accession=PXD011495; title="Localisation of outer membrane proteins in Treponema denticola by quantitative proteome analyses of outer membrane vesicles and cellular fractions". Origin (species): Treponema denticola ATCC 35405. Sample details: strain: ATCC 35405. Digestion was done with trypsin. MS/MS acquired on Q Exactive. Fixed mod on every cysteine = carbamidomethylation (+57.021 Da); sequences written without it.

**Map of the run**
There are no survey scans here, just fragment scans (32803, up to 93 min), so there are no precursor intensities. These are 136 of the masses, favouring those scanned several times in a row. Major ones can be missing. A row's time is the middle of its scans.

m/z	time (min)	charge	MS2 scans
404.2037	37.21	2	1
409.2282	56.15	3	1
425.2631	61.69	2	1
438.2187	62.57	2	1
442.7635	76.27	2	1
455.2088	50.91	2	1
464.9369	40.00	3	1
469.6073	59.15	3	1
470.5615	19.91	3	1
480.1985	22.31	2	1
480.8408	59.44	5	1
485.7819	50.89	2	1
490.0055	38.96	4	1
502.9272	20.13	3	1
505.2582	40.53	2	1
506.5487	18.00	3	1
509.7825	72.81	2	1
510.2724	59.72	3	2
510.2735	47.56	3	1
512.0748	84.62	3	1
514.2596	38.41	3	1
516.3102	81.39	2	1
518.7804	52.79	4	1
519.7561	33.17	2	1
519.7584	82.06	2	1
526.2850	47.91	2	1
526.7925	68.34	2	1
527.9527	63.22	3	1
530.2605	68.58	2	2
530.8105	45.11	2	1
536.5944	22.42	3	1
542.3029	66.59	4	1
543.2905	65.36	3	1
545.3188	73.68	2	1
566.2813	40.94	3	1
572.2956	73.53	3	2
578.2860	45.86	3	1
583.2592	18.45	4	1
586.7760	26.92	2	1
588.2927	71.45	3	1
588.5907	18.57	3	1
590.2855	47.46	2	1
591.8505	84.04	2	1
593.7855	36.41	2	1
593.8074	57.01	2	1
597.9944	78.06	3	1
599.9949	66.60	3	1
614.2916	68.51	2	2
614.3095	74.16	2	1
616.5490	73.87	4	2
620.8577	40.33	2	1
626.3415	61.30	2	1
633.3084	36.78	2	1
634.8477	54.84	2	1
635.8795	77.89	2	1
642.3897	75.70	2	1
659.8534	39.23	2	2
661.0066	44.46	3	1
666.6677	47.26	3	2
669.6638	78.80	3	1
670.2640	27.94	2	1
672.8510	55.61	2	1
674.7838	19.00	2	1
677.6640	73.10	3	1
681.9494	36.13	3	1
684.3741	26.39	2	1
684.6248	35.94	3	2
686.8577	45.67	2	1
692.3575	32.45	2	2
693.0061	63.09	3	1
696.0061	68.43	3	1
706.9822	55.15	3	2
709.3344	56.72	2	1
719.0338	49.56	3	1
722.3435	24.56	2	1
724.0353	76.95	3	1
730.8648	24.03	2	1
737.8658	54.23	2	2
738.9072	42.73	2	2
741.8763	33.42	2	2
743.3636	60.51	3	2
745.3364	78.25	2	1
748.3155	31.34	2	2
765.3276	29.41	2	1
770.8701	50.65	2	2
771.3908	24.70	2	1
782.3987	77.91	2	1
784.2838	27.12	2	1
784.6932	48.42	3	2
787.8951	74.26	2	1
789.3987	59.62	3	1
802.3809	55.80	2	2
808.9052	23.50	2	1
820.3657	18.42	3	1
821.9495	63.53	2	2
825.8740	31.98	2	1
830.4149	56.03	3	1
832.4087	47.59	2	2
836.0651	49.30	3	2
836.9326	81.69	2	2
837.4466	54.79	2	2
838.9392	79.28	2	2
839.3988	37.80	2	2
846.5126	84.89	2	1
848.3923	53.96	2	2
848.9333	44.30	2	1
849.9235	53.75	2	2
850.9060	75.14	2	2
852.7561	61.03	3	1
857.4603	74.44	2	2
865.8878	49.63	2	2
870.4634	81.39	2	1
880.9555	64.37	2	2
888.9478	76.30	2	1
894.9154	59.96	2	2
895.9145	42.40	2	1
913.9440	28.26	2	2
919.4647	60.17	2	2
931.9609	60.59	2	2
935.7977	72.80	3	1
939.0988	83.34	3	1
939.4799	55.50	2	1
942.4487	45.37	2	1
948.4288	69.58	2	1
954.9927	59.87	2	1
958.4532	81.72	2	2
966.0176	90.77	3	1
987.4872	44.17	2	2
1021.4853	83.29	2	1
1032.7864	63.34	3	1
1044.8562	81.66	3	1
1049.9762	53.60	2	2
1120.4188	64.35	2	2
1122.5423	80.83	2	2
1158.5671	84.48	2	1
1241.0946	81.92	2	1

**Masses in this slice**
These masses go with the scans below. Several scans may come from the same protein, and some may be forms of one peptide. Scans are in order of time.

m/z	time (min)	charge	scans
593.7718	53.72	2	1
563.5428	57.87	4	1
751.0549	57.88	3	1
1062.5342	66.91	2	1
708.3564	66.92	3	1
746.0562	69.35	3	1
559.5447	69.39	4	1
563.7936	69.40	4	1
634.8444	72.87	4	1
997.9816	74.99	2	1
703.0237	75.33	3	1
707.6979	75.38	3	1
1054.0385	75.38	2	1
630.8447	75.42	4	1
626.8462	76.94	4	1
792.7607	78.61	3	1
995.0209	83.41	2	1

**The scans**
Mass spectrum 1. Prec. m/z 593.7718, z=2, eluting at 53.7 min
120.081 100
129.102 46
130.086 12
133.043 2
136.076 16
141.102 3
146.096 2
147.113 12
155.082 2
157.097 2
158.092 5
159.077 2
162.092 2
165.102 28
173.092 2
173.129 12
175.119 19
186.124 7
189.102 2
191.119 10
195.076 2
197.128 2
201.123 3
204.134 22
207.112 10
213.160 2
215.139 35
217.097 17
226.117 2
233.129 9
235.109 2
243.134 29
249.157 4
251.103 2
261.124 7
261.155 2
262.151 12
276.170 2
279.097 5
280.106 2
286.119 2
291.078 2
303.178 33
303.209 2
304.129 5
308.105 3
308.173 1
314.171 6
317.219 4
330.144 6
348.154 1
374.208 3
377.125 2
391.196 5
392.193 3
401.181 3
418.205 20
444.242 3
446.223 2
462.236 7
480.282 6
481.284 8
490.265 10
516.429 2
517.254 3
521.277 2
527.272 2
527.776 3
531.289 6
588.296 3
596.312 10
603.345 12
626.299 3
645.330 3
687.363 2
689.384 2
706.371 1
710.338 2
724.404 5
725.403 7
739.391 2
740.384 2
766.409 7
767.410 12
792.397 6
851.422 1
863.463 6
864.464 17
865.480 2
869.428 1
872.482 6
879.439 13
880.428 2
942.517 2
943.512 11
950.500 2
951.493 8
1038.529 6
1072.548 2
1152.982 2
Plausible peptides:
1) FCSFNIDGAR (0.99)
Ion assignments:
| m/z | ion |
|---|---|
| 120.081 | imm. F |
| 133.043 | imm. C(cam) |
| 158.092 | y1-NH3 |
| 175.119 | y1 |
| 303.178 | y3 |
| 308.105 | b2 |
| 377.125 | b3-H2O |
| 401.181 | y4-NH3 |
| 418.205 | y4 |
| 462.236 | internal SFNI |
| 531.289 | y5 |
| 645.330 | y6 |
| 792.397 | y7 |
| 879.439 | y8 |

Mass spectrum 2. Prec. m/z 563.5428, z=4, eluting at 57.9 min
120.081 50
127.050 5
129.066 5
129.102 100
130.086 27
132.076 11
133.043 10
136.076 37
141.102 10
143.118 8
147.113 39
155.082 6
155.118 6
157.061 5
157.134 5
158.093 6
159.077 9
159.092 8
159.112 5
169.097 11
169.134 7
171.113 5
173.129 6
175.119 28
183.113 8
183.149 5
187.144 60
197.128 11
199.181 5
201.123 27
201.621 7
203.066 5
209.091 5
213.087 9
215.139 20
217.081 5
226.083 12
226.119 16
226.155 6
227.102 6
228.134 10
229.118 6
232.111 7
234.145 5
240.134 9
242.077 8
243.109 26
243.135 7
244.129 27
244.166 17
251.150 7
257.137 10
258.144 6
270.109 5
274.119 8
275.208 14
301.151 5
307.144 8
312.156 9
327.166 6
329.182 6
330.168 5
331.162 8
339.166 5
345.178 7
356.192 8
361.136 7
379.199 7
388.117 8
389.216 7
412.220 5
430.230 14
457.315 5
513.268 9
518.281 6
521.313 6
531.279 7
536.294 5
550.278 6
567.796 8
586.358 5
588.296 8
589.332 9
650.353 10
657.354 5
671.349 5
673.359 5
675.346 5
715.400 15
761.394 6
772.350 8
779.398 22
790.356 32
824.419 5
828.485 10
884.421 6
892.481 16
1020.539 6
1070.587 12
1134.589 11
Plausible peptides:
1) KDSVTGSDLTINQIEEM[Oxidation]VKK (0.99)
Ion assignments:
| m/z | ion |
|---|---|
| 129.102 | y1-H2O |
| 130.086 | y1-NH3 |
| 147.113 | y1 |
| 226.119 | b2-H2O |
| 227.102 | b2-NH3 |
| 240.134 | internal VTG-H2O |
| 244.129 | b2 |
| 257.137 | b5-H2O^2 |
| 258.144 | internal VTG |
| 275.208 | y2 |
| 312.156 | internal DLT-H2O |
| 329.182 | internal TIN |
| 330.168 | internal DLT |
| 331.162 | b3 |
| 345.178 | internal SVTG |
| 356.192 | internal INQ |
| 361.136 | internal TGSD |
| 412.220 | b4-H2O |
| 430.230 | b4 |
| 457.315 | y4-CH4SO |
| 513.268 | b5-H2O |
| 521.313 | y4 |
| 531.279 | b5 |
| 567.796 | y9^2 |
| 586.358 | y5-CH4SO |
| 588.296 | b6 |
| 650.353 | y5 |
| 715.400 | y6-CH4SO |
| 761.394 | y6-H2O |
| 772.350 | b8-H2O |
| 779.398 | y6 |
| 790.356 | b8 |
| 828.485 | y7-CH4SO |
| 892.481 | y7 |
| 1020.539 | y8 |
| 1070.587 | y9-CH4SO |
| 1134.589 | y9 |

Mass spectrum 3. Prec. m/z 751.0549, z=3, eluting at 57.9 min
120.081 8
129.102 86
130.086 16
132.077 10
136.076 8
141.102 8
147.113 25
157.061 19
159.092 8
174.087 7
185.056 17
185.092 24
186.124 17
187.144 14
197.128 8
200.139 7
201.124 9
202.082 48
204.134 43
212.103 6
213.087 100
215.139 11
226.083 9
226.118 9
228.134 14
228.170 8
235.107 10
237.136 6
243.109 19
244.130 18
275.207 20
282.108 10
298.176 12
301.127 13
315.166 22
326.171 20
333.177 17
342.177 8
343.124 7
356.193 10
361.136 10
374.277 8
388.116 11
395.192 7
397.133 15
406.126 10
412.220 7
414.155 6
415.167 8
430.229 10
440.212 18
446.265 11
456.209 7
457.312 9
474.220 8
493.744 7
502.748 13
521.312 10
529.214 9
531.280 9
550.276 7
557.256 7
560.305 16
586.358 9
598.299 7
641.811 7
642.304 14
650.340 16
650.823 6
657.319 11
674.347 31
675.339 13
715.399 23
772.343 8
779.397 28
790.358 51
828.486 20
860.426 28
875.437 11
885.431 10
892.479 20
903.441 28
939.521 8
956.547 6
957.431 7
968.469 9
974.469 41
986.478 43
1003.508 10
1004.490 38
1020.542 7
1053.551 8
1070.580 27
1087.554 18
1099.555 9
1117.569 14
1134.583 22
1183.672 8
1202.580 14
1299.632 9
The same neutral mass as scan 2, at another charge and at about the same time. The peaks in common include scan 2's b8, y1, y2, y4, y6, y7, y8 and y9.
Plausible peptides:
1) KDSVTGSDLTINQIEEM[Oxidation]VKK (0.99)
Ion assignments:
| m/z | ion |
|---|---|
| 129.102 | y1-H2O |
| 130.086 | y1-NH3 |
| 147.113 | y1 |
| 226.118 | b2-H2O |
| 244.130 | b2 |
| 275.207 | y2 |
| 356.193 | internal INQ |
| 361.136 | internal TGSD |
| 374.277 | y3 |
| 388.116 | internal EEM[Oxidation]-H2O |
| 406.126 | internal EEM[Oxidation] |
| 412.220 | b4-H2O |
| 430.229 | b4 |
| 457.312 | y4-CH4SO |
| 493.744 | b10-H2O^2 |
| 502.748 | b10^2 |
| 521.312 | y4 |
| 531.280 | b5 |
| 586.358 | y5-CH4SO |
| 657.319 | b7-H2O |
| 715.399 | y6-CH4SO |
| 772.343 | b8-H2O |
| 779.397 | y6 |
| 790.358 | b8 |
| 828.486 | y7-CH4SO |
| 885.431 | b9-H2O |
| 892.479 | y7 |
| 903.441 | b9 |
| 956.547 | y8-CH4SO |
| 986.478 | b10-H2O |
| 1003.508 | y8-NH3 |
| 1004.490 | b10 |
| 1020.542 | y8 |
| 1070.580 | y9-CH4SO |
| 1099.555 | b11-H2O |
| 1117.569 | b11 |
| 1134.583 | y9 |
| 1183.672 | y10-CH4SO |
Apparently also in the isolation window: SNPDINWNNLEGK, charge 2, m/z 750.86; its peaks: b2 202.082, y2 204.134, y3 333.177, y5 560.305, y6 674.347, y7 860.426, y8 974.469, y9 1087.554, y10 1202.580, y11 1299.632

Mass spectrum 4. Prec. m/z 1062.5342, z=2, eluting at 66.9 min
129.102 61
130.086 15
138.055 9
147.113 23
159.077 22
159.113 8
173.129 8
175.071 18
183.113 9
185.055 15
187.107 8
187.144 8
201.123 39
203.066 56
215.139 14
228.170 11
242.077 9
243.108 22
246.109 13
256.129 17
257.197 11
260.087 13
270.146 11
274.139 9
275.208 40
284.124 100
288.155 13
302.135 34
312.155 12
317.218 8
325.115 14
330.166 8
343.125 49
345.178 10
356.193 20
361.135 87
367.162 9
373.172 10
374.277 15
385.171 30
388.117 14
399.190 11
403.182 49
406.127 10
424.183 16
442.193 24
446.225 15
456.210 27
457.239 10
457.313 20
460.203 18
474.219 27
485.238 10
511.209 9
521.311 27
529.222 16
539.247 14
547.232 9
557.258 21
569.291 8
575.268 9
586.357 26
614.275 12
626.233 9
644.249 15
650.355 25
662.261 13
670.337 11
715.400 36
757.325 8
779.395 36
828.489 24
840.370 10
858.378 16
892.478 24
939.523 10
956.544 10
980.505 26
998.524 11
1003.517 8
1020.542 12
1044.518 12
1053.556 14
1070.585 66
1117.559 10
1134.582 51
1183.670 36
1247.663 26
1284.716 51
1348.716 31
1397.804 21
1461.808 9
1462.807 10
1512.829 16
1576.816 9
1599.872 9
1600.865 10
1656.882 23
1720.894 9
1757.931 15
Plausible peptides:
1) DSVTGSDLTINQIEEM[Oxidation]VKK isolated at M+1 (0.99)
Ion assignments:
| m/z | ion |
|---|---|
| 129.102 | y1-H2O |
| 130.086 | y1-NH3 |
| 147.113 | y1 |
| 175.071 | a2 |
| 185.055 | b2-H2O |
| 203.066 | b2 |
| 242.077 | internal GSD-H2O |
| 246.109 | internal TGS |
| 257.197 | y2-H2O |
| 260.087 | internal GSD |
| 270.146 | internal SVT-H2O |
| 274.139 | a3 |
| 275.208 | y2 |
| 284.124 | b3-H2O |
| 288.155 | internal SVT |
| 302.135 | b3 |
| 312.155 | internal DLT-H2O |
| 330.166 | internal DLT |
| 345.178 | internal SVTG |
| 356.193 | internal INQ |
| 361.135 | internal TGSD |
| 373.172 | internal GSDL |
| 374.277 | y3 |
| 385.171 | b4-H2O |
| 388.117 | internal EEM[Oxidation]-H2O |
| 403.182 | b4 |
| 406.127 | internal EEM[Oxidation] |
| 442.193 | b5-H2O |
| 457.239 | internal TINQ |
| 457.313 | y4-CH4SO |
| 460.203 | b5 |
| 485.238 | internal NQIE |
| 521.311 | y4 |
| 529.222 | b6-H2O |
| 547.232 | b6 |
| 586.357 | y5-CH4SO |
| 644.249 | b7-H2O |
| 650.355 | y5 |
| 662.261 | b7 |
| 715.400 | y6-CH4SO |
| 779.395 | y6 |
| 858.378 | b9-H2O |
| 892.478 | y7 |
| 956.544 | y8-CH4SO |
| 1003.517 | y8-NH3 |
| 1020.542 | y8 |
| 1070.585 | y9-CH4SO |
| 1117.559 | y9-NH3 |
| 1134.582 | y9 |
| 1183.670 | y10-CH4SO |
| 1247.663 | y10 |
| 1284.716 | y11-CH4SO |
| 1348.716 | y11 |
| 1397.804 | y12-CH4SO |
| 1461.808 | y12 |
| 1462.807 | y12+i |
| 1512.829 | y13-CH4SO |
| 1576.816 | y13 |
| 1656.882 | y15-CH4SO |
| 1720.894 | y15 |
| 1757.931 | y16-CH4SO |

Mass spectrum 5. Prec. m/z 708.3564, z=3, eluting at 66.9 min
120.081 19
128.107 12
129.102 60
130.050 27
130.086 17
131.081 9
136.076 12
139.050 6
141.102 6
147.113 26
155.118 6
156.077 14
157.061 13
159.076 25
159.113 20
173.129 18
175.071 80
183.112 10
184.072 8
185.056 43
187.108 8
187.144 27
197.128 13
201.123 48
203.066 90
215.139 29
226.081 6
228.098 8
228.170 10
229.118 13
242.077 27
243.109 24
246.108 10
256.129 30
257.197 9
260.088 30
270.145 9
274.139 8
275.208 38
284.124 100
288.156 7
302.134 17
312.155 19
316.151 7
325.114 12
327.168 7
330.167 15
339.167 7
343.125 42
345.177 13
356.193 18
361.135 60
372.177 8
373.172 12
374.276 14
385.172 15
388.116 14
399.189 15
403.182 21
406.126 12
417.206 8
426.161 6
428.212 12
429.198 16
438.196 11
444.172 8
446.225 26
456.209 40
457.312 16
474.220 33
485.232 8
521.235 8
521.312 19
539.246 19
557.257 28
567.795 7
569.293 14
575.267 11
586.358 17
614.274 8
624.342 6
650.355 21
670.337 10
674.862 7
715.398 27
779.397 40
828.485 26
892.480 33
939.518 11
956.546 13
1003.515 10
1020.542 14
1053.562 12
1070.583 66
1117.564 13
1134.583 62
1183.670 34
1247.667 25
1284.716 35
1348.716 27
Compared with scan 2, the neutral mass is about 128.09 Da lighter. The peaks in common include that scan's y2, y4, y5, y6, y7, y8, y9 and y9^2. Shifted by that mass: scan 2's b3 to 203.066 (b2 here), b4 to 302.134 (b3 here), b5 to 403.182 (b4 here).
Plausible peptides:
1) DSVTGSDLTINQIEEM[Oxidation]VKK (0.99)
Ion assignments:
| m/z | ion |
|---|---|
| 129.102 | y1-H2O |
| 130.086 | y1-NH3 |
| 147.113 | y1 |
| 175.071 | a2 |
| 185.056 | b2-H2O |
| 203.066 | b2 |
| 228.098 | internal TGS-H2O |
| 242.077 | internal GSD-H2O |
| 246.108 | internal TGS |
| 257.197 | y2-H2O |
| 260.088 | internal GSD |
| 270.145 | internal SVT-H2O |
| 274.139 | a3 |
| 275.208 | y2 |
| 284.124 | b3-H2O |
| 288.156 | internal SVT |
| 302.134 | b3 |
| 312.155 | internal DLT-H2O |
| 316.151 | internal SDL |
| 330.167 | internal DLT |
| 345.177 | internal SVTG |
| 356.193 | internal INQ |
| 361.135 | internal TGSD |
| 372.177 | internal IEE |
| 373.172 | internal GSDL |
| 374.276 | y3 |
| 385.172 | b4-H2O |
| 388.116 | internal EEM[Oxidation]-H2O |
| 403.182 | b4 |
| 406.126 | internal EEM[Oxidation] |
| 457.312 | y4-CH4SO |
| 485.232 | internal NQIE |
| 521.312 | y4 |
| 567.795 | y9^2 |
| 586.358 | y5-CH4SO |
| 624.342 | y10^2 |
| 650.355 | y5 |
| 674.862 | y11^2 |
| 715.398 | y6-CH4SO |
| 779.397 | y6 |
| 828.485 | y7-CH4SO |
| 892.480 | y7 |
| 956.546 | y8-CH4SO |
| 1003.515 | y8-NH3 |
| 1020.542 | y8 |
| 1070.583 | y9-CH4SO |
| 1117.564 | y9-NH3 |
| 1134.583 | y9 |
| 1183.670 | y10-CH4SO |
| 1247.667 | y10 |
| 1284.716 | y11-CH4SO |
| 1348.716 | y11 |

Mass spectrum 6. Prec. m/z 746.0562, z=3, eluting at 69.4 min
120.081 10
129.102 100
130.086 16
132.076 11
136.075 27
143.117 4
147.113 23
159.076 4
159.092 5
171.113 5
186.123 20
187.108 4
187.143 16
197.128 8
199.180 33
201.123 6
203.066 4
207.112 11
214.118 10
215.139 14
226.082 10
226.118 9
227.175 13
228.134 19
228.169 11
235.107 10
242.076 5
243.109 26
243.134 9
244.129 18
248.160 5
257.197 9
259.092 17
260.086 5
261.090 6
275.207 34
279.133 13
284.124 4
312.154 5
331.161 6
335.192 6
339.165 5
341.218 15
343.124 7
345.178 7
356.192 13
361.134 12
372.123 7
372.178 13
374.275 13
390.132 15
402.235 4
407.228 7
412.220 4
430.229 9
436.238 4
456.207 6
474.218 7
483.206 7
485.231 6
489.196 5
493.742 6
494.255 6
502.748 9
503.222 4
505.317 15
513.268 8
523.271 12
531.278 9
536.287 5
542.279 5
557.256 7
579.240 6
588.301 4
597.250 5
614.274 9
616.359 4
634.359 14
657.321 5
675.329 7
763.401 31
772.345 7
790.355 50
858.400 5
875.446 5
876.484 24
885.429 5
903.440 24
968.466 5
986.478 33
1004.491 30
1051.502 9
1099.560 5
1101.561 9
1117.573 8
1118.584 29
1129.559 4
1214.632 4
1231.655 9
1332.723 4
Plausible peptides:
1) KDSVTGSDLTINQIEEMVKK isolated at M+1 (0.99)
Ion assignments:
| m/z | ion |
|---|---|
| 129.102 | y1-H2O |
| 130.086 | y1-NH3 |
| 147.113 | y1 |
| 159.076 | internal TG |
| 187.108 | internal SV |
| 187.143 | internal LT-CO |
| 197.128 | internal LT-H2O |
| 201.123 | internal VT |
| 203.066 | internal DS |
| 215.139 | internal LT |
| 226.118 | b2-H2O |
| 228.134 | internal IN |
| 228.169 | internal VK |
| 242.076 | internal GSD-H2O |
| 243.109 | internal NQ |
| 243.134 | internal IE |
| 244.129 | b2 |
| 257.197 | y2-H2O |
| 259.092 | internal EE |
| 260.086 | internal GSD |
| 261.090 | internal EM |
| 275.207 | y2 |
| 331.161 | b3 |
| 345.178 | internal SVTG |
| 356.192 | internal INQ |
| 361.134 | internal TGSD |
| 372.123 | internal EEM-H2O |
| 372.178 | internal IEE |
| 374.275 | y3 |
| 390.132 | internal EEM |
| 402.235 | a4 |
| 412.220 | b4-H2O |
| 430.229 | b4 |
| 485.231 | internal NQIE |
| 493.742 | b10-H2O^2 |
| 502.748 | b10^2 |
| 505.317 | y4 |
| 513.268 | b5-H2O |
| 531.278 | b5 |
| 588.301 | b6 |
| 634.359 | y5 |
| 657.321 | b7-H2O |
| 675.329 | b7 |
| 763.401 | y6 |
| 772.345 | b8-H2O |
| 790.355 | b8 |
| 875.446 | a9 |
| 876.484 | y7 |
| 885.429 | b9-H2O |
| 903.440 | b9 |
| 986.478 | b10-H2O |
| 1004.491 | b10 |
| 1099.560 | b11-H2O |
| 1101.561 | y9-NH3 |
| 1117.573 | b11 |
| 1118.584 | y9 |
| 1332.723 | y11 |

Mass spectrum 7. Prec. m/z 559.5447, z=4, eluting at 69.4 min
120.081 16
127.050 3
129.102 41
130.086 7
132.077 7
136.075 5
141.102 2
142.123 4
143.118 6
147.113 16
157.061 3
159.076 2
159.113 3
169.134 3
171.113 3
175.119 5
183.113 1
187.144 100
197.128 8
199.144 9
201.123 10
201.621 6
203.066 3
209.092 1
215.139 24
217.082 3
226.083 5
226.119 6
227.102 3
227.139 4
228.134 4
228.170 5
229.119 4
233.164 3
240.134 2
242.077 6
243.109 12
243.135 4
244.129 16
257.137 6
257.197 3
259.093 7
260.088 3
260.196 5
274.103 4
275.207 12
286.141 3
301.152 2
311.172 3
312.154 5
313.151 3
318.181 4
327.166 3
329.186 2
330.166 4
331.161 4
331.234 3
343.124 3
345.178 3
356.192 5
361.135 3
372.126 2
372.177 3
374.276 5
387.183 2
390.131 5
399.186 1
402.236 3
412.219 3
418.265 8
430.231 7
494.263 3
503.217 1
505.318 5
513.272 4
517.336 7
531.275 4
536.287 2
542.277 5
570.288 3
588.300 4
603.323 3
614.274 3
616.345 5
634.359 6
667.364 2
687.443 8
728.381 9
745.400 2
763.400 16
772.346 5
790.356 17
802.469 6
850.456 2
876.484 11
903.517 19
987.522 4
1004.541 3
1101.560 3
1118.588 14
Against scan 2, this peptide measures about 15.99 Da lighter. The peaks in common include scan 2's b2, b3, b4, b5, b6, b8, y1 and y2. Shifted by that mass: that scan's y4 to 505.318, y5 to 634.359, y6 to 763.400, y7 to 876.484, y8 to 1004.541.
Plausible peptides:
1) KDSVTGSDLTINQIEEMVKK (0.99)
Ion assignments:
| m/z | ion |
|---|---|
| 129.102 | y1-H2O |
| 130.086 | y1-NH3 |
| 147.113 | y1 |
| 226.119 | b2-H2O |
| 227.102 | b2-NH3 |
| 242.077 | internal GSD-H2O |
| 244.129 | b2 |
| 257.137 | b5-H2O^2 |
| 257.197 | y2-H2O |
| 260.088 | internal GSD |
| 275.207 | y2 |
| 286.141 | b6-NH3^2 |
| 312.154 | internal DLT-H2O |
| 313.151 | b3-H2O |
| 330.166 | internal DLT |
| 331.161 | b3 |
| 345.178 | internal SVTG |
| 356.192 | internal INQ |
| 361.135 | internal TGSD |
| 372.177 | internal IEE |
| 374.276 | y3 |
| 390.131 | internal EEM |
| 402.236 | a4 |
| 412.219 | b4-H2O |
| 430.231 | b4 |
| 494.263 | y8-NH3^2 |
| 503.217 | internal IEEM |
| 505.318 | y4 |
| 513.272 | b5-H2O |
| 531.275 | b5 |
| 570.288 | b6-H2O |
| 588.300 | b6 |
| 616.345 | y10^2 |
| 634.359 | y5 |
| 745.400 | y6-H2O |
| 763.400 | y6 |
| 772.346 | b8-H2O |
| 790.356 | b8 |
| 876.484 | y7 |
| 987.522 | y8-NH3 |
| 1004.541 | y8 |
| 1101.560 | y9-NH3 |
| 1118.588 | y9 |

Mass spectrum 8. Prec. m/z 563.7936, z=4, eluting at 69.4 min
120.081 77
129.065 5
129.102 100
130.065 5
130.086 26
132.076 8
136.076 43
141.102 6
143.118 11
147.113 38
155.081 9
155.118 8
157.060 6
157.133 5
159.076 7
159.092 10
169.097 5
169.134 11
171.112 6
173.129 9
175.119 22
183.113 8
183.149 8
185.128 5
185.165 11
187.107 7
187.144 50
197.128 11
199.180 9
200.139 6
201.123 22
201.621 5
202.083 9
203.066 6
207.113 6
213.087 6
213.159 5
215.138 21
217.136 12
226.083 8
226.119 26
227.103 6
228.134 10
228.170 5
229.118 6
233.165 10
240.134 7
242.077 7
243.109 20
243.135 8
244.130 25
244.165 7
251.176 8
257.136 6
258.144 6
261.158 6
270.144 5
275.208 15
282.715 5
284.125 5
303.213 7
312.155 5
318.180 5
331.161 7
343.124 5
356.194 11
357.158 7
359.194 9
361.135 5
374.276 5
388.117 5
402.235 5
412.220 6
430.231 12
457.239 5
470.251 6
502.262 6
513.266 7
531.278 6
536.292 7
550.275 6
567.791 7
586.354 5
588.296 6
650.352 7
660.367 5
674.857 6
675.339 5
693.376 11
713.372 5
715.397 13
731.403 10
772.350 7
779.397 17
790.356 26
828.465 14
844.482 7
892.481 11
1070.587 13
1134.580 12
Plausible peptides:
1) KDSVTGSDLTINQIEEM[Oxidation]VKK isolated at M+1 (0.99)
Ion assignments:
| m/z | ion |
|---|---|
| 129.102 | y1-H2O |
| 130.086 | y1-NH3 |
| 147.113 | y1 |
| 226.119 | b2-H2O |
| 227.103 | b2-NH3 |
| 240.134 | internal VTG-H2O |
| 244.130 | b2 |
| 257.136 | b5-H2O^2 |
| 258.144 | internal VTG |
| 261.158 | y4^2 |
| 275.208 | y2 |
| 331.161 | b3 |
| 356.194 | internal INQ |
| 361.135 | internal TGSD |
| 374.276 | y3 |
| 402.235 | a4 |
| 412.220 | b4-H2O |
| 430.231 | b4 |
| 457.239 | internal TINQ |
| 502.262 | y8-NH3^2 |
| 513.266 | b5-H2O |
| 531.278 | b5 |
| 567.791 | y9^2 |
| 586.354 | y5-CH4SO |
| 588.296 | b6 |
| 650.352 | y5 |
| 674.857 | y11^2 |
| 675.339 | b7 |
| 715.397 | y6-CH4SO |
| 731.403 | y12^2 |
| 772.350 | b8-H2O |
| 779.397 | y6 |
| 790.356 | b8 |
| 892.481 | y7 |
| 1070.587 | y9-CH4SO |
| 1134.580 | y9 |

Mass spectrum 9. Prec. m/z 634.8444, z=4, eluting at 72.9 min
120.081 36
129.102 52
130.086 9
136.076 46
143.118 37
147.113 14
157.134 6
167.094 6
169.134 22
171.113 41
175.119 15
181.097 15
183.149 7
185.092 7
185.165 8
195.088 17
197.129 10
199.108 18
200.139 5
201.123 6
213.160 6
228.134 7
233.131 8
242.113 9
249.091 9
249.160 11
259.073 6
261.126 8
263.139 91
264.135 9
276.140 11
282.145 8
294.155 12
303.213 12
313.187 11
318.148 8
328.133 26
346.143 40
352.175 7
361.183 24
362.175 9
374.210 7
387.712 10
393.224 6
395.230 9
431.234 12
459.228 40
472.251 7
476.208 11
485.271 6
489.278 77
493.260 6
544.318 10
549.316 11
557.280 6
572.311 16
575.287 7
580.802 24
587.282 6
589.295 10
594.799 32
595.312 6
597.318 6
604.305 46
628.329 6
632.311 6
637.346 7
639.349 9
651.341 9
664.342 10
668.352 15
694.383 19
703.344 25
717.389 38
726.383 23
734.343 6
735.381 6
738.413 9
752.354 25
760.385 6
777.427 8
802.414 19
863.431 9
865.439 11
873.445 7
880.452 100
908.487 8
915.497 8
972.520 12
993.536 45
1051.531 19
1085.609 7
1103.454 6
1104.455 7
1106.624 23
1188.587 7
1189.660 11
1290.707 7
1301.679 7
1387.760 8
Plausible peptides:
1) VAM[Oxidation]KEQVLGLPTM[Oxidation]LIYIDGERK (0.99)
Ion assignments:
| m/z | ion |
|---|---|
| 129.102 | y1-H2O |
| 130.086 | y1-NH3 |
| 136.076 | imm. Y |
| 143.118 | a2 |
| 147.113 | y1 |
| 171.113 | b2 |
| 294.155 | y7^3 |
| 303.213 | y2 |
| 318.148 | b3 |
| 328.133 | internal PTM[Oxidation]-H2O |
| 346.143 | internal PTM[Oxidation] |
| 352.175 | b6^2 |
| 362.175 | internal TM[Oxidation]L |
| 374.210 | internal M[Oxidation]LI |
| 459.228 | internal LPTM[Oxidation] |
| 472.251 | y4-NH3 |
| 485.271 | internal KEQV |
| 489.278 | y4 |
| 557.280 | b5-H2O |
| 572.311 | internal PTM[Oxidation]LI |
| 575.287 | b5 |
| 587.282 | y5-NH3 |
| 604.305 | y5 |
| 639.349 | b6-CH4SO |
| 694.383 | y12-CH4SO^2 |
| 703.344 | b6 |
| 717.389 | y6 |
| 726.383 | y12^2 |
| 738.413 | b7-CH4SO |
| 802.414 | b7 |
| 863.431 | y7-NH3 |
| 880.452 | y7 |
| 915.497 | b8 |
| 972.520 | b9 |
| 993.536 | y8 |
| 1085.609 | b10 |
| 1106.624 | y9 |
| 1189.660 | y10-CH4SO |
| 1290.707 | y11-CH4SO |
| 1387.760 | y12-CH4SO |

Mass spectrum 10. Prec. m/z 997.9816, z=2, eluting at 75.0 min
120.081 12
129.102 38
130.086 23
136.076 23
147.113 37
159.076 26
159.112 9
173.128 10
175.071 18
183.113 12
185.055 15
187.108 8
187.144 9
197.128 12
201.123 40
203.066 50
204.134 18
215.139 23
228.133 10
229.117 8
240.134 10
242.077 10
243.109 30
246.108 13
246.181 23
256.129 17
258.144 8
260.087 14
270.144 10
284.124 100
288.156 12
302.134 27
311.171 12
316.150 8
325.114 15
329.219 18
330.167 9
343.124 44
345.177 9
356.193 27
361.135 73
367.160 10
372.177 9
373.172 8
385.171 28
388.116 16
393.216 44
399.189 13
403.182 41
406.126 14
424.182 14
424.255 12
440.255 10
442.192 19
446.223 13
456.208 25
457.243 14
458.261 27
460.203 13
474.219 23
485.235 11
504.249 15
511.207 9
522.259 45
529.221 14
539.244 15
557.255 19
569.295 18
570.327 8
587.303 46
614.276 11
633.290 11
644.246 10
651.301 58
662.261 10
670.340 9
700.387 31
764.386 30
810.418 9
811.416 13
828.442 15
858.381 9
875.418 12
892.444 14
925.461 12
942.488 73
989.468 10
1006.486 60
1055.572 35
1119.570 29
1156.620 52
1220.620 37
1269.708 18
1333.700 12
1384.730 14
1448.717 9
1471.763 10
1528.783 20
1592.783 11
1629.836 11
Relative to scan 5, the neutral mass is about 128.10 Da lighter. Shared peaks include that scan's b2, b3, b4 and y1. Moved by the same mass: scan 5's y3 to 246.181 (y2 here), y4 to 393.216 (y3 here), y5 to 522.259 (y4 here), y6 to 651.301 (y5 here), y7 to 764.386 (y6 here).
Plausible peptides:
1) DSVTGSDLTINQIEEM[Oxidation]VK (0.99)
Ion assignments:
| m/z | ion |
|---|---|
| 129.102 | y1-H2O |
| 130.086 | y1-NH3 |
| 147.113 | y1 |
| 175.071 | a2 |
| 185.055 | b2-H2O |
| 203.066 | b2 |
| 240.134 | internal VTG-H2O |
| 242.077 | internal GSD-H2O |
| 246.108 | internal TGS |
| 246.181 | y2 |
| 258.144 | internal VTG |
| 260.087 | internal GSD |
| 270.144 | internal SVT-H2O |
| 284.124 | b3-H2O |
| 288.156 | internal SVT |
| 302.134 | b3 |
| 316.150 | internal SDL |
| 329.219 | y3-CH4SO |
| 330.167 | internal DLT |
| 345.177 | internal SVTG |
| 356.193 | internal INQ |
| 361.135 | internal TGSD |
| 372.177 | internal IEE |
| 373.172 | internal GSDL |
| 385.171 | b4-H2O |
| 388.116 | internal EEM[Oxidation]-H2O |
| 393.216 | y3 |
| 403.182 | b4 |
| 406.126 | internal EEM[Oxidation] |
| 442.192 | b5-H2O |
| 457.243 | internal TINQ |
| 458.261 | y4-CH4SO |
| 460.203 | b5 |
| 485.235 | internal NQIE |
| 504.249 | y4-H2O |
| 522.259 | y4 |
| 529.221 | b6-H2O |
| 587.303 | y5-CH4SO |
| 633.290 | y5-H2O |
| 644.246 | b7-H2O |
| 651.301 | y5 |
| 662.261 | b7 |
| 700.387 | y6-CH4SO |
| 764.386 | y6 |
| 828.442 | y7-CH4SO |
| 858.381 | b9-H2O |
| 875.418 | y7-NH3 |
| 892.444 | y7 |
| 942.488 | y8-CH4SO |
| 989.468 | b10 |
| 1006.486 | y8 |
| 1055.572 | y9-CH4SO |
| 1119.570 | y9 |
| 1156.620 | y10-CH4SO |
| 1220.620 | y10 |
| 1269.708 | y11-CH4SO |
| 1333.700 | y11 |
| 1384.730 | y12-CH4SO |
| 1448.717 | y12 |
| 1471.763 | y13-CH4SO |
| 1528.783 | y14-CH4SO |
| 1592.783 | y14 |
| 1629.836 | y15-CH4SO |

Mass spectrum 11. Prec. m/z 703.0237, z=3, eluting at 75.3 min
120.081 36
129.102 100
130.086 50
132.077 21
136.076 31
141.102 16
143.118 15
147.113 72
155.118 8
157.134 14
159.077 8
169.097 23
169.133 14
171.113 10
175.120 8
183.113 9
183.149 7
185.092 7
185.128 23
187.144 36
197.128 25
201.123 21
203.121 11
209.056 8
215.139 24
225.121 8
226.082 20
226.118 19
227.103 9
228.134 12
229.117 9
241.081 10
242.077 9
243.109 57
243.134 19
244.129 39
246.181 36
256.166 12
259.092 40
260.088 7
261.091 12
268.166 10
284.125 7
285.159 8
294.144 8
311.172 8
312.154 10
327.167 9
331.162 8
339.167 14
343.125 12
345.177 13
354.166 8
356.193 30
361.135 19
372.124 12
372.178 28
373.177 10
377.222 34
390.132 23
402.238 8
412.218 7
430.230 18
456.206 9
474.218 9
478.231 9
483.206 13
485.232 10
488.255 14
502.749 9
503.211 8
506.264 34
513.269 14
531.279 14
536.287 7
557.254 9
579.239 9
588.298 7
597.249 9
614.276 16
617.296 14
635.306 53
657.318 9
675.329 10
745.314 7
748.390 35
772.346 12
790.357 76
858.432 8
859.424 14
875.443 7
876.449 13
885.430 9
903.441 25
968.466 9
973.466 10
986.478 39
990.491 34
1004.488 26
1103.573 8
Compared with scan 7, the neutral mass is about 128.10 Da lighter. Recurring here: scan 7's b2, b3, b4, b5, b6, b8 and y1. Moved by the same mass: that scan's y3 to 246.181 (y2 here), y4 to 377.222 (y3 here), y5 to 506.264 (y4 here), y6 to 635.306 (y5 here), y7 to 748.390 (y6 here).
Plausible peptides:
1) KDSVTGSDLTINQIEEMVK (0.99)
Ion assignments:
| m/z | ion |
|---|---|
| 129.102 | y1-H2O |
| 130.086 | y1-NH3 |
| 147.113 | y1 |
| 159.077 | internal TG |
| 183.113 | internal VT-H2O |
| 187.144 | internal LT-CO |
| 197.128 | internal LT-H2O |
| 201.123 | internal VT |
| 215.139 | internal LT |
| 225.121 | internal IE-H2O |
| 226.118 | b2-H2O |
| 227.103 | b2-NH3 |
| 228.134 | internal IN |
| 229.117 | internal DL |
| 241.081 | internal EE-H2O |
| 242.077 | internal GSD-H2O |
| 243.109 | internal NQ |
| 243.134 | internal IE |
| 244.129 | b2 |
| 246.181 | y2 |
| 259.092 | internal EE |
| 260.088 | internal GSD |
| 261.091 | internal EM |
| 331.162 | b3 |
| 345.177 | internal SVTG |
| 354.166 | internal IEE-H2O |
| 356.193 | internal INQ |
| 361.135 | internal TGSD |
| 372.124 | internal EEM-H2O |
| 372.178 | internal IEE |
| 377.222 | y3 |
| 390.132 | internal EEM |
| 412.218 | b4-H2O |
| 430.230 | b4 |
| 485.232 | internal NQIE |
| 488.255 | y4-H2O |
| 502.749 | b10^2 |
| 506.264 | y4 |
| 513.269 | b5-H2O |
| 531.279 | b5 |
| 588.298 | b6 |
| 617.296 | y5-H2O |
| 635.306 | y5 |
| 657.318 | b7-H2O |
| 675.329 | b7 |
| 748.390 | y6 |
| 772.346 | b8-H2O |
| 790.357 | b8 |
| 858.432 | y7-H2O |
| 859.424 | y7-NH3 |
| 875.443 | a9 |
| 876.449 | y7 |
| 885.430 | b9-H2O |
| 903.441 | b9 |
| 973.466 | y8-NH3 |
| 986.478 | b10-H2O |
| 990.491 | y8 |
| 1004.488 | b10 |
| 1103.573 | y9 |

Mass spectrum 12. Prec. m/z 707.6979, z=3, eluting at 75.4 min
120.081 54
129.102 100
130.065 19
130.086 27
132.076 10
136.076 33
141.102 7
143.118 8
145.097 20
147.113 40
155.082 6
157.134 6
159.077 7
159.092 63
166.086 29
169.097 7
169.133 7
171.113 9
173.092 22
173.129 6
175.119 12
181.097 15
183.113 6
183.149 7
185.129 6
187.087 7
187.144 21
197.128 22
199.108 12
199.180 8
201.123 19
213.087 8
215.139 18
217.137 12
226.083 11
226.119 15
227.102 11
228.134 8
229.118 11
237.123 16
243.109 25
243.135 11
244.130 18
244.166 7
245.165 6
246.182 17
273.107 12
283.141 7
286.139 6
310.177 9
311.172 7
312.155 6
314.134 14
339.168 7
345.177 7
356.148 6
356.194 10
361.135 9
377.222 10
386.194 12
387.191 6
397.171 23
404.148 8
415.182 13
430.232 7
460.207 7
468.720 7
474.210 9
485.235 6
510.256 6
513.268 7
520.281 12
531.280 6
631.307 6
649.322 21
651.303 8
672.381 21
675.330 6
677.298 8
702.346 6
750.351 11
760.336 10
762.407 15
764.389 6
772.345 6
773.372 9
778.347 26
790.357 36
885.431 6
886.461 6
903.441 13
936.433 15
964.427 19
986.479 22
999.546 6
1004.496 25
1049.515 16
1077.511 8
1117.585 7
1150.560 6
Relative to scan 11, this peptide measures about 14.02 Da heavier. Shared peaks include that scan's b5, b7, b8, b9, b10, y1, y2 and y3. Moved by the same mass: scan 11's y4 to 520.281, y5 to 649.322, y6 to 762.407.
Plausible peptides:
1) KDSVTGSDLTINQIEE[Methyl]MVK (0.85)
Ion assignments:
| m/z | ion |
|---|---|
| 129.102 | y1-H2O |
| 130.086 | y1-NH3 |
| 147.113 | y1 |
| 166.086 | b3^2 |
| 226.119 | b2-H2O |
| 227.102 | b2-NH3 |
| 244.130 | b2 |
| 246.182 | y2 |
| 286.139 | b6-NH3^2 |
| 314.134 | b3-NH3 |
| 345.177 | internal SVTG |
| 356.194 | internal INQ |
| 361.135 | internal TGSD |
| 377.222 | y3 |
| 386.194 | internal IEE[Methyl] |
| 404.148 | internal EE[Methyl]M |
| 430.232 | b4 |
| 485.235 | internal NQIE |
| 513.268 | b5-H2O |
| 520.281 | y4 |
| 531.280 | b5 |
| 631.307 | y5-H2O |
| 649.322 | y5 |
| 675.330 | b7 |
| 762.407 | y6 |
| 772.345 | b8-H2O |
| 790.357 | b8 |
| 885.431 | b9-H2O |
| 903.441 | b9 |
| 986.479 | b10-H2O |
| 1004.496 | b10 |
| 1117.585 | b11 |

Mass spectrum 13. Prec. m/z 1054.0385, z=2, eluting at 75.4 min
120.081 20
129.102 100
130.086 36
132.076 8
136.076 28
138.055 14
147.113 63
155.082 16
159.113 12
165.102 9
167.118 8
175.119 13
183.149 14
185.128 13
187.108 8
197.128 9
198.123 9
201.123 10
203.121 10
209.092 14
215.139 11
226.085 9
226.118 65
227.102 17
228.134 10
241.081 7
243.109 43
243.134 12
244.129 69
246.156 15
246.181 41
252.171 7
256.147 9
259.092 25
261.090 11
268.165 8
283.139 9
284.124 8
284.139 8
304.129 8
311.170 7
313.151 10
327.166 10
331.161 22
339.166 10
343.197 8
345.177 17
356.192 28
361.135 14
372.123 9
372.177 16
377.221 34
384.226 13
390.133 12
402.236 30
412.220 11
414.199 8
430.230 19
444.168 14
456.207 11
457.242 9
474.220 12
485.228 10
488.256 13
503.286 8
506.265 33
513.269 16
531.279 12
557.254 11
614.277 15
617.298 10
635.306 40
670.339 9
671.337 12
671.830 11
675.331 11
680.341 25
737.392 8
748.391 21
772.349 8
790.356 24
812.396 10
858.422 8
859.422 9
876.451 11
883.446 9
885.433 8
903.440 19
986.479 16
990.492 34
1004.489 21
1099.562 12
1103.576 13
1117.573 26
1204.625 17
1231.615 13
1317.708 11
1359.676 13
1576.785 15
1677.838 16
Same neutral mass as scan 11, in a different charge state and at about the same time. Recurring here: scan 11's y2, y3, y4, y5, y6, y7, y8 and y9.
Plausible peptides:
1) KDSVTGSDLTINQIEEMVK (0.99)
Ion assignments:
| m/z | ion |
|---|---|
| 129.102 | y1-H2O |
| 130.086 | y1-NH3 |
| 147.113 | y1 |
| 159.113 | internal SV-CO |
| 187.108 | internal SV |
| 197.128 | internal LT-H2O |
| 201.123 | internal VT |
| 215.139 | internal LT |
| 226.118 | b2-H2O |
| 227.102 | b2-NH3 |
| 228.134 | internal IN |
| 241.081 | internal EE-H2O |
| 243.109 | internal NQ |
| 243.134 | internal IE |
| 244.129 | b2 |
| 246.181 | y2 |
| 259.092 | internal EE |
| 261.090 | internal EM |
| 313.151 | b3-H2O |
| 331.161 | b3 |
| 345.177 | internal SVTG |
| 356.192 | internal INQ |
| 361.135 | internal TGSD |
| 372.123 | internal EEM-H2O |
| 372.177 | internal IEE |
| 377.221 | y3 |
| 390.133 | internal EEM |
| 402.236 | a4 |
| 412.220 | b4-H2O |
| 430.230 | b4 |
| 457.242 | internal TINQ |
| 488.256 | y4-H2O |
| 506.265 | y4 |
| 513.269 | b5-H2O |
| 531.279 | b5 |
| 617.298 | y5-H2O |
| 635.306 | y5 |
| 671.337 | b13-H2O^2 |
| 671.830 | b13-NH3^2 |
| 675.331 | b7 |
| 680.341 | b13^2 |
| 748.391 | y6 |
| 772.349 | b8-H2O |
| 790.356 | b8 |
| 859.422 | y7-NH3 |
| 876.451 | y7 |
| 885.433 | b9-H2O |
| 903.440 | b9 |
| 986.479 | b10-H2O |
| 990.492 | y8 |
| 1004.489 | b10 |
| 1099.562 | b11-H2O |
| 1103.576 | y9 |
| 1117.573 | b11 |
| 1204.625 | y10 |
| 1231.615 | b12 |
| 1317.708 | y11 |
| 1359.676 | b13 |
| 1576.785 | y14 |
| 1677.838 | y15 |

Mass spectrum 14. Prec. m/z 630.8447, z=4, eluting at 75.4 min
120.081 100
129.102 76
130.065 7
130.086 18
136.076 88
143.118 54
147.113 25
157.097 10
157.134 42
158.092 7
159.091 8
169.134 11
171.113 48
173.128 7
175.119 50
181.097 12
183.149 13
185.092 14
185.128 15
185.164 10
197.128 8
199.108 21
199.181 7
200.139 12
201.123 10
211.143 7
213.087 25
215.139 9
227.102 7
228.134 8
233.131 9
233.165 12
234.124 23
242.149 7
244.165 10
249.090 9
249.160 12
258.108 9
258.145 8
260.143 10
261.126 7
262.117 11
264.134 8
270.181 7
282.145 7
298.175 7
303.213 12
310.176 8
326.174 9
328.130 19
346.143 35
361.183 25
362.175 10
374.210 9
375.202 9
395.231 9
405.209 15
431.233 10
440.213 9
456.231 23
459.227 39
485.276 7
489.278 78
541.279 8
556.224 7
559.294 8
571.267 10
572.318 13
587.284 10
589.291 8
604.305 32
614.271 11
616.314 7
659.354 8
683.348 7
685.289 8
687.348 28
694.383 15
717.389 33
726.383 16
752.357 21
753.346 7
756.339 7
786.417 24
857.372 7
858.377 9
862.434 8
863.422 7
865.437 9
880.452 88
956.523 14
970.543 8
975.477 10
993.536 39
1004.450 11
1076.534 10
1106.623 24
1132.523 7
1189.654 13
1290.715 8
Compared with scan 9, this peptide measures about 16.00 Da lighter. Shared peaks include scan 9's y2, y4, y5, y6, y7, y8, y9 and y12^2. Moved by the same mass: that scan's b5 to 559.294, b6 to 687.348, b7 to 786.417, b9 to 956.523.
Plausible peptides:
1) VAMKEQVLGLPTM[Oxidation]LIYIDGERK (0.99)
Ion assignments:
| m/z | ion |
|---|---|
| 129.102 | y1-H2O |
| 130.086 | y1-NH3 |
| 136.076 | imm. Y |
| 143.118 | a2 |
| 147.113 | y1 |
| 171.113 | b2 |
| 270.181 | internal VLG |
| 303.213 | y2 |
| 328.130 | internal PTM[Oxidation]-H2O |
| 346.143 | internal PTM[Oxidation] |
| 362.175 | internal TM[Oxidation]L |
| 374.210 | internal M[Oxidation]LI |
| 459.227 | internal LPTM[Oxidation] |
| 485.276 | internal KEQV |
| 489.278 | y4 |
| 541.279 | b5-H2O |
| 559.294 | b5 |
| 587.284 | y5-NH3 |
| 604.305 | y5 |
| 659.354 | a6 |
| 687.348 | b6 |
| 694.383 | y12-CH4SO^2 |
| 717.389 | y6 |
| 726.383 | y12^2 |
| 786.417 | b7 |
| 862.434 | y7-H2O |
| 863.422 | y7-NH3 |
| 880.452 | y7 |
| 956.523 | b9 |
| 993.536 | y8 |
| 1106.623 | y9 |
| 1189.654 | y10-CH4SO |
Apparently also in the isolation window: ALGISPFHEYAEVVFTANDSGHR, charge 4, m/z 630.06; its peaks: y1 175.119, b2 185.128, b3 242.149, y4 456.231, y7 756.339, y9 1004.450

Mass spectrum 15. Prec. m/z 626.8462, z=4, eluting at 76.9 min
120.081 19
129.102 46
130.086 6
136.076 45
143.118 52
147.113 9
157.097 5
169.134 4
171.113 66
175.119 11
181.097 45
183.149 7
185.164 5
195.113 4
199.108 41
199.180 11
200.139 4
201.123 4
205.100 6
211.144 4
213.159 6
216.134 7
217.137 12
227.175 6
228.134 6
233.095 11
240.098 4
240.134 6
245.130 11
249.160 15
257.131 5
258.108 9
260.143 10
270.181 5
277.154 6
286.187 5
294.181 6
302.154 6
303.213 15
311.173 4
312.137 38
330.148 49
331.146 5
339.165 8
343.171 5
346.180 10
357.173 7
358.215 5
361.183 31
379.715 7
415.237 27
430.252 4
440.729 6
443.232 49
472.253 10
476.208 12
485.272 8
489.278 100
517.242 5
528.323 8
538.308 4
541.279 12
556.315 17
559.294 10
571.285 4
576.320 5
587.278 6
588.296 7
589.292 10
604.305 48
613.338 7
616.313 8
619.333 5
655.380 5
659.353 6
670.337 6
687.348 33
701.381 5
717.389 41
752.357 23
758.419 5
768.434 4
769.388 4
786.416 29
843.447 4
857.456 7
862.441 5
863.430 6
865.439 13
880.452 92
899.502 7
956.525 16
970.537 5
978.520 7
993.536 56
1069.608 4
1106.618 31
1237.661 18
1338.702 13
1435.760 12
Compared with scan 14, this peptide measures about 15.99 Da lighter. Recurring here: scan 14's y1, y2, y4, y5, y6, y7, y8 and y9.
Plausible peptides:
1) VAMKEQVLGLPTMLIYIDGERK (0.99)
Ion assignments:
| m/z | ion |
|---|---|
| 129.102 | y1-H2O |
| 130.086 | y1-NH3 |
| 136.076 | imm. Y |
| 143.118 | a2 |
| 147.113 | y1 |
| 171.113 | b2 |
| 181.097 | internal PT-H2O |
| 183.149 | internal LP-CO |
| 185.164 | internal VL-CO |
| 199.108 | internal PT |
| 199.180 | internal LI-CO |
| 200.139 | internal QV-CO |
| 205.100 | internal TM-CO |
| 211.144 | internal LP |
| 213.159 | internal VL |
| 217.137 | internal ML-CO |
| 227.175 | internal LI |
| 228.134 | internal QV |
| 233.095 | internal TM |
| 240.098 | internal EQ-H2O |
| 245.130 | internal ML |
| 249.160 | internal IY-CO |
| 258.108 | internal EQ |
| 260.143 | internal MK |
| 270.181 | internal VLG |
| 277.154 | internal IY |
| 286.187 | y2-NH3 |
| 302.154 | b3 |
| 303.213 | y2 |
| 312.137 | internal PTM-H2O |
| 330.148 | internal PTM |
| 343.171 | internal GER |
| 346.180 | internal TML |
| 358.215 | internal MLI |
| 430.252 | b4 |
| 440.729 | y7^2 |
| 443.232 | internal LPTM |
| 472.253 | y4-NH3 |
| 485.272 | internal KEQV |
| 489.278 | y4 |
| 517.242 | internal MKEQ |
| 541.279 | b5-H2O |
| 556.315 | internal PTMLI |
| 559.294 | b5 |
| 587.278 | y5-NH3 |
| 604.305 | y5 |
| 619.333 | y10^2 |
| 659.353 | a6 |
| 687.348 | b6 |
| 717.389 | y6 |
| 758.419 | a7 |
| 769.388 | b7-NH3 |
| 786.416 | b7 |
| 862.441 | y7-H2O |
| 863.430 | y7-NH3 |
| 880.452 | y7 |
| 899.502 | b8 |
| 956.525 | b9 |
| 993.536 | y8 |
| 1069.608 | b10 |
| 1106.618 | y9 |
| 1237.661 | y10 |
| 1338.702 | y11 |
| 1435.760 | y12 |

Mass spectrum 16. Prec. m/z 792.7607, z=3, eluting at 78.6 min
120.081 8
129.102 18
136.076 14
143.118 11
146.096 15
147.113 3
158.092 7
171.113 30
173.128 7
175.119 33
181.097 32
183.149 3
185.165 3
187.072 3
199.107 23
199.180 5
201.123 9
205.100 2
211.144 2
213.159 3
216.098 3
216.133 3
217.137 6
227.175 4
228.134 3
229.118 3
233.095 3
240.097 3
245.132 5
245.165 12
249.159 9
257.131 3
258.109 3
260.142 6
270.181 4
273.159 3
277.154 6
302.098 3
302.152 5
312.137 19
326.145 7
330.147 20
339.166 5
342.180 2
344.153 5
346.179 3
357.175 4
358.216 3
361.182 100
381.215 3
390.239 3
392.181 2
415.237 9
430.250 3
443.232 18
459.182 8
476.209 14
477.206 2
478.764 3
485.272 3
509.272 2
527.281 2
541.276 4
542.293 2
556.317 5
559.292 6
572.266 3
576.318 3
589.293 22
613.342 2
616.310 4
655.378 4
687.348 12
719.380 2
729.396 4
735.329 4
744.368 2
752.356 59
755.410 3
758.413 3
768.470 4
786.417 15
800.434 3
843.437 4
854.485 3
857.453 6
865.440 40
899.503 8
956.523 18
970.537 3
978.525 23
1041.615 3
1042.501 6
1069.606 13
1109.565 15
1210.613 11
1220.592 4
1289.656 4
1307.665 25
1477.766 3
Against scan 15, this peptide measures about 128.10 Da lighter. Recurring here: scan 15's b3, b4, b5, b6, b7, b8, b9 and b10. Shifted by that mass: that scan's y2 to 175.119 (y1 here), y4 to 361.182 (y3 here), y5 to 476.209 (y4 here), y6 to 589.293 (y5 here), y7 to 752.356 (y6 here).
Plausible peptides:
1) VAMKEQVLGLPTMLIYIDGER (0.99)
Ion assignments:
| m/z | ion |
|---|---|
| 136.076 | imm. Y |
| 143.118 | a2 |
| 158.092 | y1-NH3 |
| 171.113 | b2 |
| 175.119 | y1 |
| 181.097 | y3^2 |
| 183.149 | internal LP-CO |
| 185.165 | internal VL-CO |
| 187.072 | internal GE |
| 199.107 | internal PT |
| 199.180 | internal LI-CO |
| 201.123 | internal ID-CO |
| 205.100 | internal TM-CO |
| 211.144 | internal LP |
| 213.159 | internal VL |
| 217.137 | internal ML-CO |
| 227.175 | internal LI |
| 228.134 | internal QV |
| 229.118 | internal ID |
| 233.095 | internal TM |
| 240.097 | internal EQ-H2O |
| 245.132 | internal ML |
| 249.159 | internal IY-CO |
| 258.109 | internal EQ |
| 260.142 | internal MK |
| 270.181 | internal VLG |
| 277.154 | internal IY |
| 302.098 | internal DGE |
| 302.152 | b3 |
| 312.137 | internal PTM-H2O |
| 330.147 | internal PTM |
| 339.166 | internal EQV-H2O |
| 344.153 | y3-NH3 |
| 346.179 | internal TML |
| 357.175 | internal EQV |
| 358.216 | internal MLI |
| 361.182 | y3 |
| 390.239 | internal LIY |
| 392.181 | internal YID |
| 430.250 | b4 |
| 443.232 | internal LPTM |
| 459.182 | y4-NH3 |
| 476.209 | y4 |
| 478.764 | b9^2 |
| 485.272 | internal KEQV |
| 541.276 | b5-H2O |
| 556.317 | internal PTMLI |
| 559.292 | b5 |
| 572.266 | y5-NH3 |
| 589.293 | y5 |
| 687.348 | b6 |
| 719.380 | internal PTMLIY |
| 735.329 | y6-NH3 |
| 752.356 | y6 |
| 786.417 | b7 |
| 865.440 | y7 |
| 899.503 | b8 |
| 956.523 | b9 |
| 978.525 | y8 |
| 1041.615 | a10 |
| 1069.606 | b10 |
| 1109.565 | y9 |
| 1210.613 | y10 |
| 1289.656 | y11-H2O |
| 1307.665 | y11 |
| 1477.766 | y13 |

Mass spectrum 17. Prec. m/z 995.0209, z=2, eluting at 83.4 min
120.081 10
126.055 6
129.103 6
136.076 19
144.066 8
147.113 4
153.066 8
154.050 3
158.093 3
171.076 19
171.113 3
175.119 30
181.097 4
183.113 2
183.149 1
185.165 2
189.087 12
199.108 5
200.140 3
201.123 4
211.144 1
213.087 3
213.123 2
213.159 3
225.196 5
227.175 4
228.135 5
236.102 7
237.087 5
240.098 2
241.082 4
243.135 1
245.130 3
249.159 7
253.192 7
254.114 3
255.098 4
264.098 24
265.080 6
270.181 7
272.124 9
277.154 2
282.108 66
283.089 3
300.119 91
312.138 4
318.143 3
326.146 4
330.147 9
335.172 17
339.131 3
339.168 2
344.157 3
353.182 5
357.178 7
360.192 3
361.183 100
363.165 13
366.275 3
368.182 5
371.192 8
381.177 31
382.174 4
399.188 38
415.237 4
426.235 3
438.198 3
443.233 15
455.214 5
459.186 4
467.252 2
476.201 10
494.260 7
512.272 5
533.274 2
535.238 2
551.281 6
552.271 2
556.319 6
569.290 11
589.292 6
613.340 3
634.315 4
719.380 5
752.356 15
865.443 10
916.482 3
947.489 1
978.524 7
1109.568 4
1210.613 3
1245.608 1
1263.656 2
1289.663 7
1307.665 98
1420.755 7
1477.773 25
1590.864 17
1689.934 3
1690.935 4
Against scan 16, the neutral mass is about 387.23 Da lighter. Recurring here: that scan's y5, y6, y7, y8, y9, y10, y11 and y13. Moved by the same mass: scan 16's b6 to 300.119 (b2 here), b7 to 399.188 (b3 here), b8 to 512.272 (b4 here), b9 to 569.290 (b5 here).
Plausible peptides:
1) [Acetyl]-EQVLGLPTMLIYIDGER (0.70)
Ion assignments:
| m/z | ion |
|---|---|
| 136.076 | imm. Y |
| 144.066 | a1 |
| 158.093 | y1-NH3 |
| 171.113 | internal LG |
| 175.119 | y1 |
| 181.097 | internal PT-H2O |
| 183.149 | internal LP-CO |
| 185.165 | internal VL-CO |
| 199.108 | internal PT |
| 200.140 | internal QV-CO |
| 211.144 | internal LP |
| 213.159 | internal VL |
| 227.175 | internal LI |
| 228.135 | internal QV |
| 245.130 | internal ML |
| 249.159 | internal IY-CO |
| 270.181 | internal VLG |
| 272.124 | a2 |
| 277.154 | internal IY |
| 282.108 | b2-H2O |
| 283.089 | b2-NH3 |
| 300.119 | b2 |
| 312.138 | internal PTM-H2O |
| 330.147 | internal PTM |
| 344.157 | y3-NH3 |
| 361.183 | y3 |
| 371.192 | a3 |
| 381.177 | b3-H2O |
| 399.188 | b3 |
| 443.233 | internal LPTM |
| 459.186 | y4-NH3 |
| 494.260 | b4-H2O |
| 512.272 | b4 |
| 551.281 | b5-H2O |
| 552.271 | b5-NH3 |
| 556.319 | internal PTMLI |
| 569.290 | b5 |
| 589.292 | y5 |
| 719.380 | internal PTMLIY |
| 752.356 | y6 |
| 865.443 | y7 |
| 978.524 | y8 |
| 1109.568 | y9 |
| 1210.613 | y10 |
| 1289.663 | y11-H2O |
| 1307.665 | y11 |
| 1420.755 | y12 |
| 1477.773 | y13 |
| 1590.864 | y14 |
| 1689.934 | y15 |
| 1690.935 | y15+i |

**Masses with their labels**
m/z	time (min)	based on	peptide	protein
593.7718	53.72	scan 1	FCSFNIDGAR	trxA
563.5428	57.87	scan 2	KDSVTGSDLTINQIEEM[Oxidation]VKK	trxA
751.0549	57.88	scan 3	KDSVTGSDLTINQIEEM[Oxidation]VKK	trxA
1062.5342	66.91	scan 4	DSVTGSDLTINQIEEM[Oxidation]VKK isolated at M+1	trxA
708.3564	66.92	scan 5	DSVTGSDLTINQIEEM[Oxidation]VKK	trxA
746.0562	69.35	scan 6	KDSVTGSDLTINQIEEMVKK isolated at M+1	trxA
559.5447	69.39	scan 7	KDSVTGSDLTINQIEEMVKK	trxA
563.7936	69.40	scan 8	KDSVTGSDLTINQIEEM[Oxidation]VKK isolated at M+1	trxA
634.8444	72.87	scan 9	VAM[Oxidation]KEQVLGLPTM[Oxidation]LIYIDGERK	trxA
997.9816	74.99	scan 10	DSVTGSDLTINQIEEM[Oxidation]VK	trxA
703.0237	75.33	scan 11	KDSVTGSDLTINQIEEMVK	trxA
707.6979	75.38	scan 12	KDSVTGSDLTINQIEE[Methyl]MVK	trxA
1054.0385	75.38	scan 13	KDSVTGSDLTINQIEEMVK	trxA
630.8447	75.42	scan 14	VAMKEQVLGLPTM[Oxidation]LIYIDGERK	trxA
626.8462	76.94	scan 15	VAMKEQVLGLPTMLIYIDGERK	trxA
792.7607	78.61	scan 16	VAMKEQVLGLPTMLIYIDGER	trxA
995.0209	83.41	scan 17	[Acetyl]-EQVLGLPTMLIYIDGER (uncertain)	trxA, if the peptide is right

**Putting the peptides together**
- Scans 1, 2, 3, 4, 5, 6, 7, 8, 9, 10, 11, 12, 13, 14, 15 and 16: 7 peptides of Thioredoxin (trxA, Q73PQ3). These scans cover residues 52-61 and 63-103 of its 105 residues. Scan 17 may belong here too.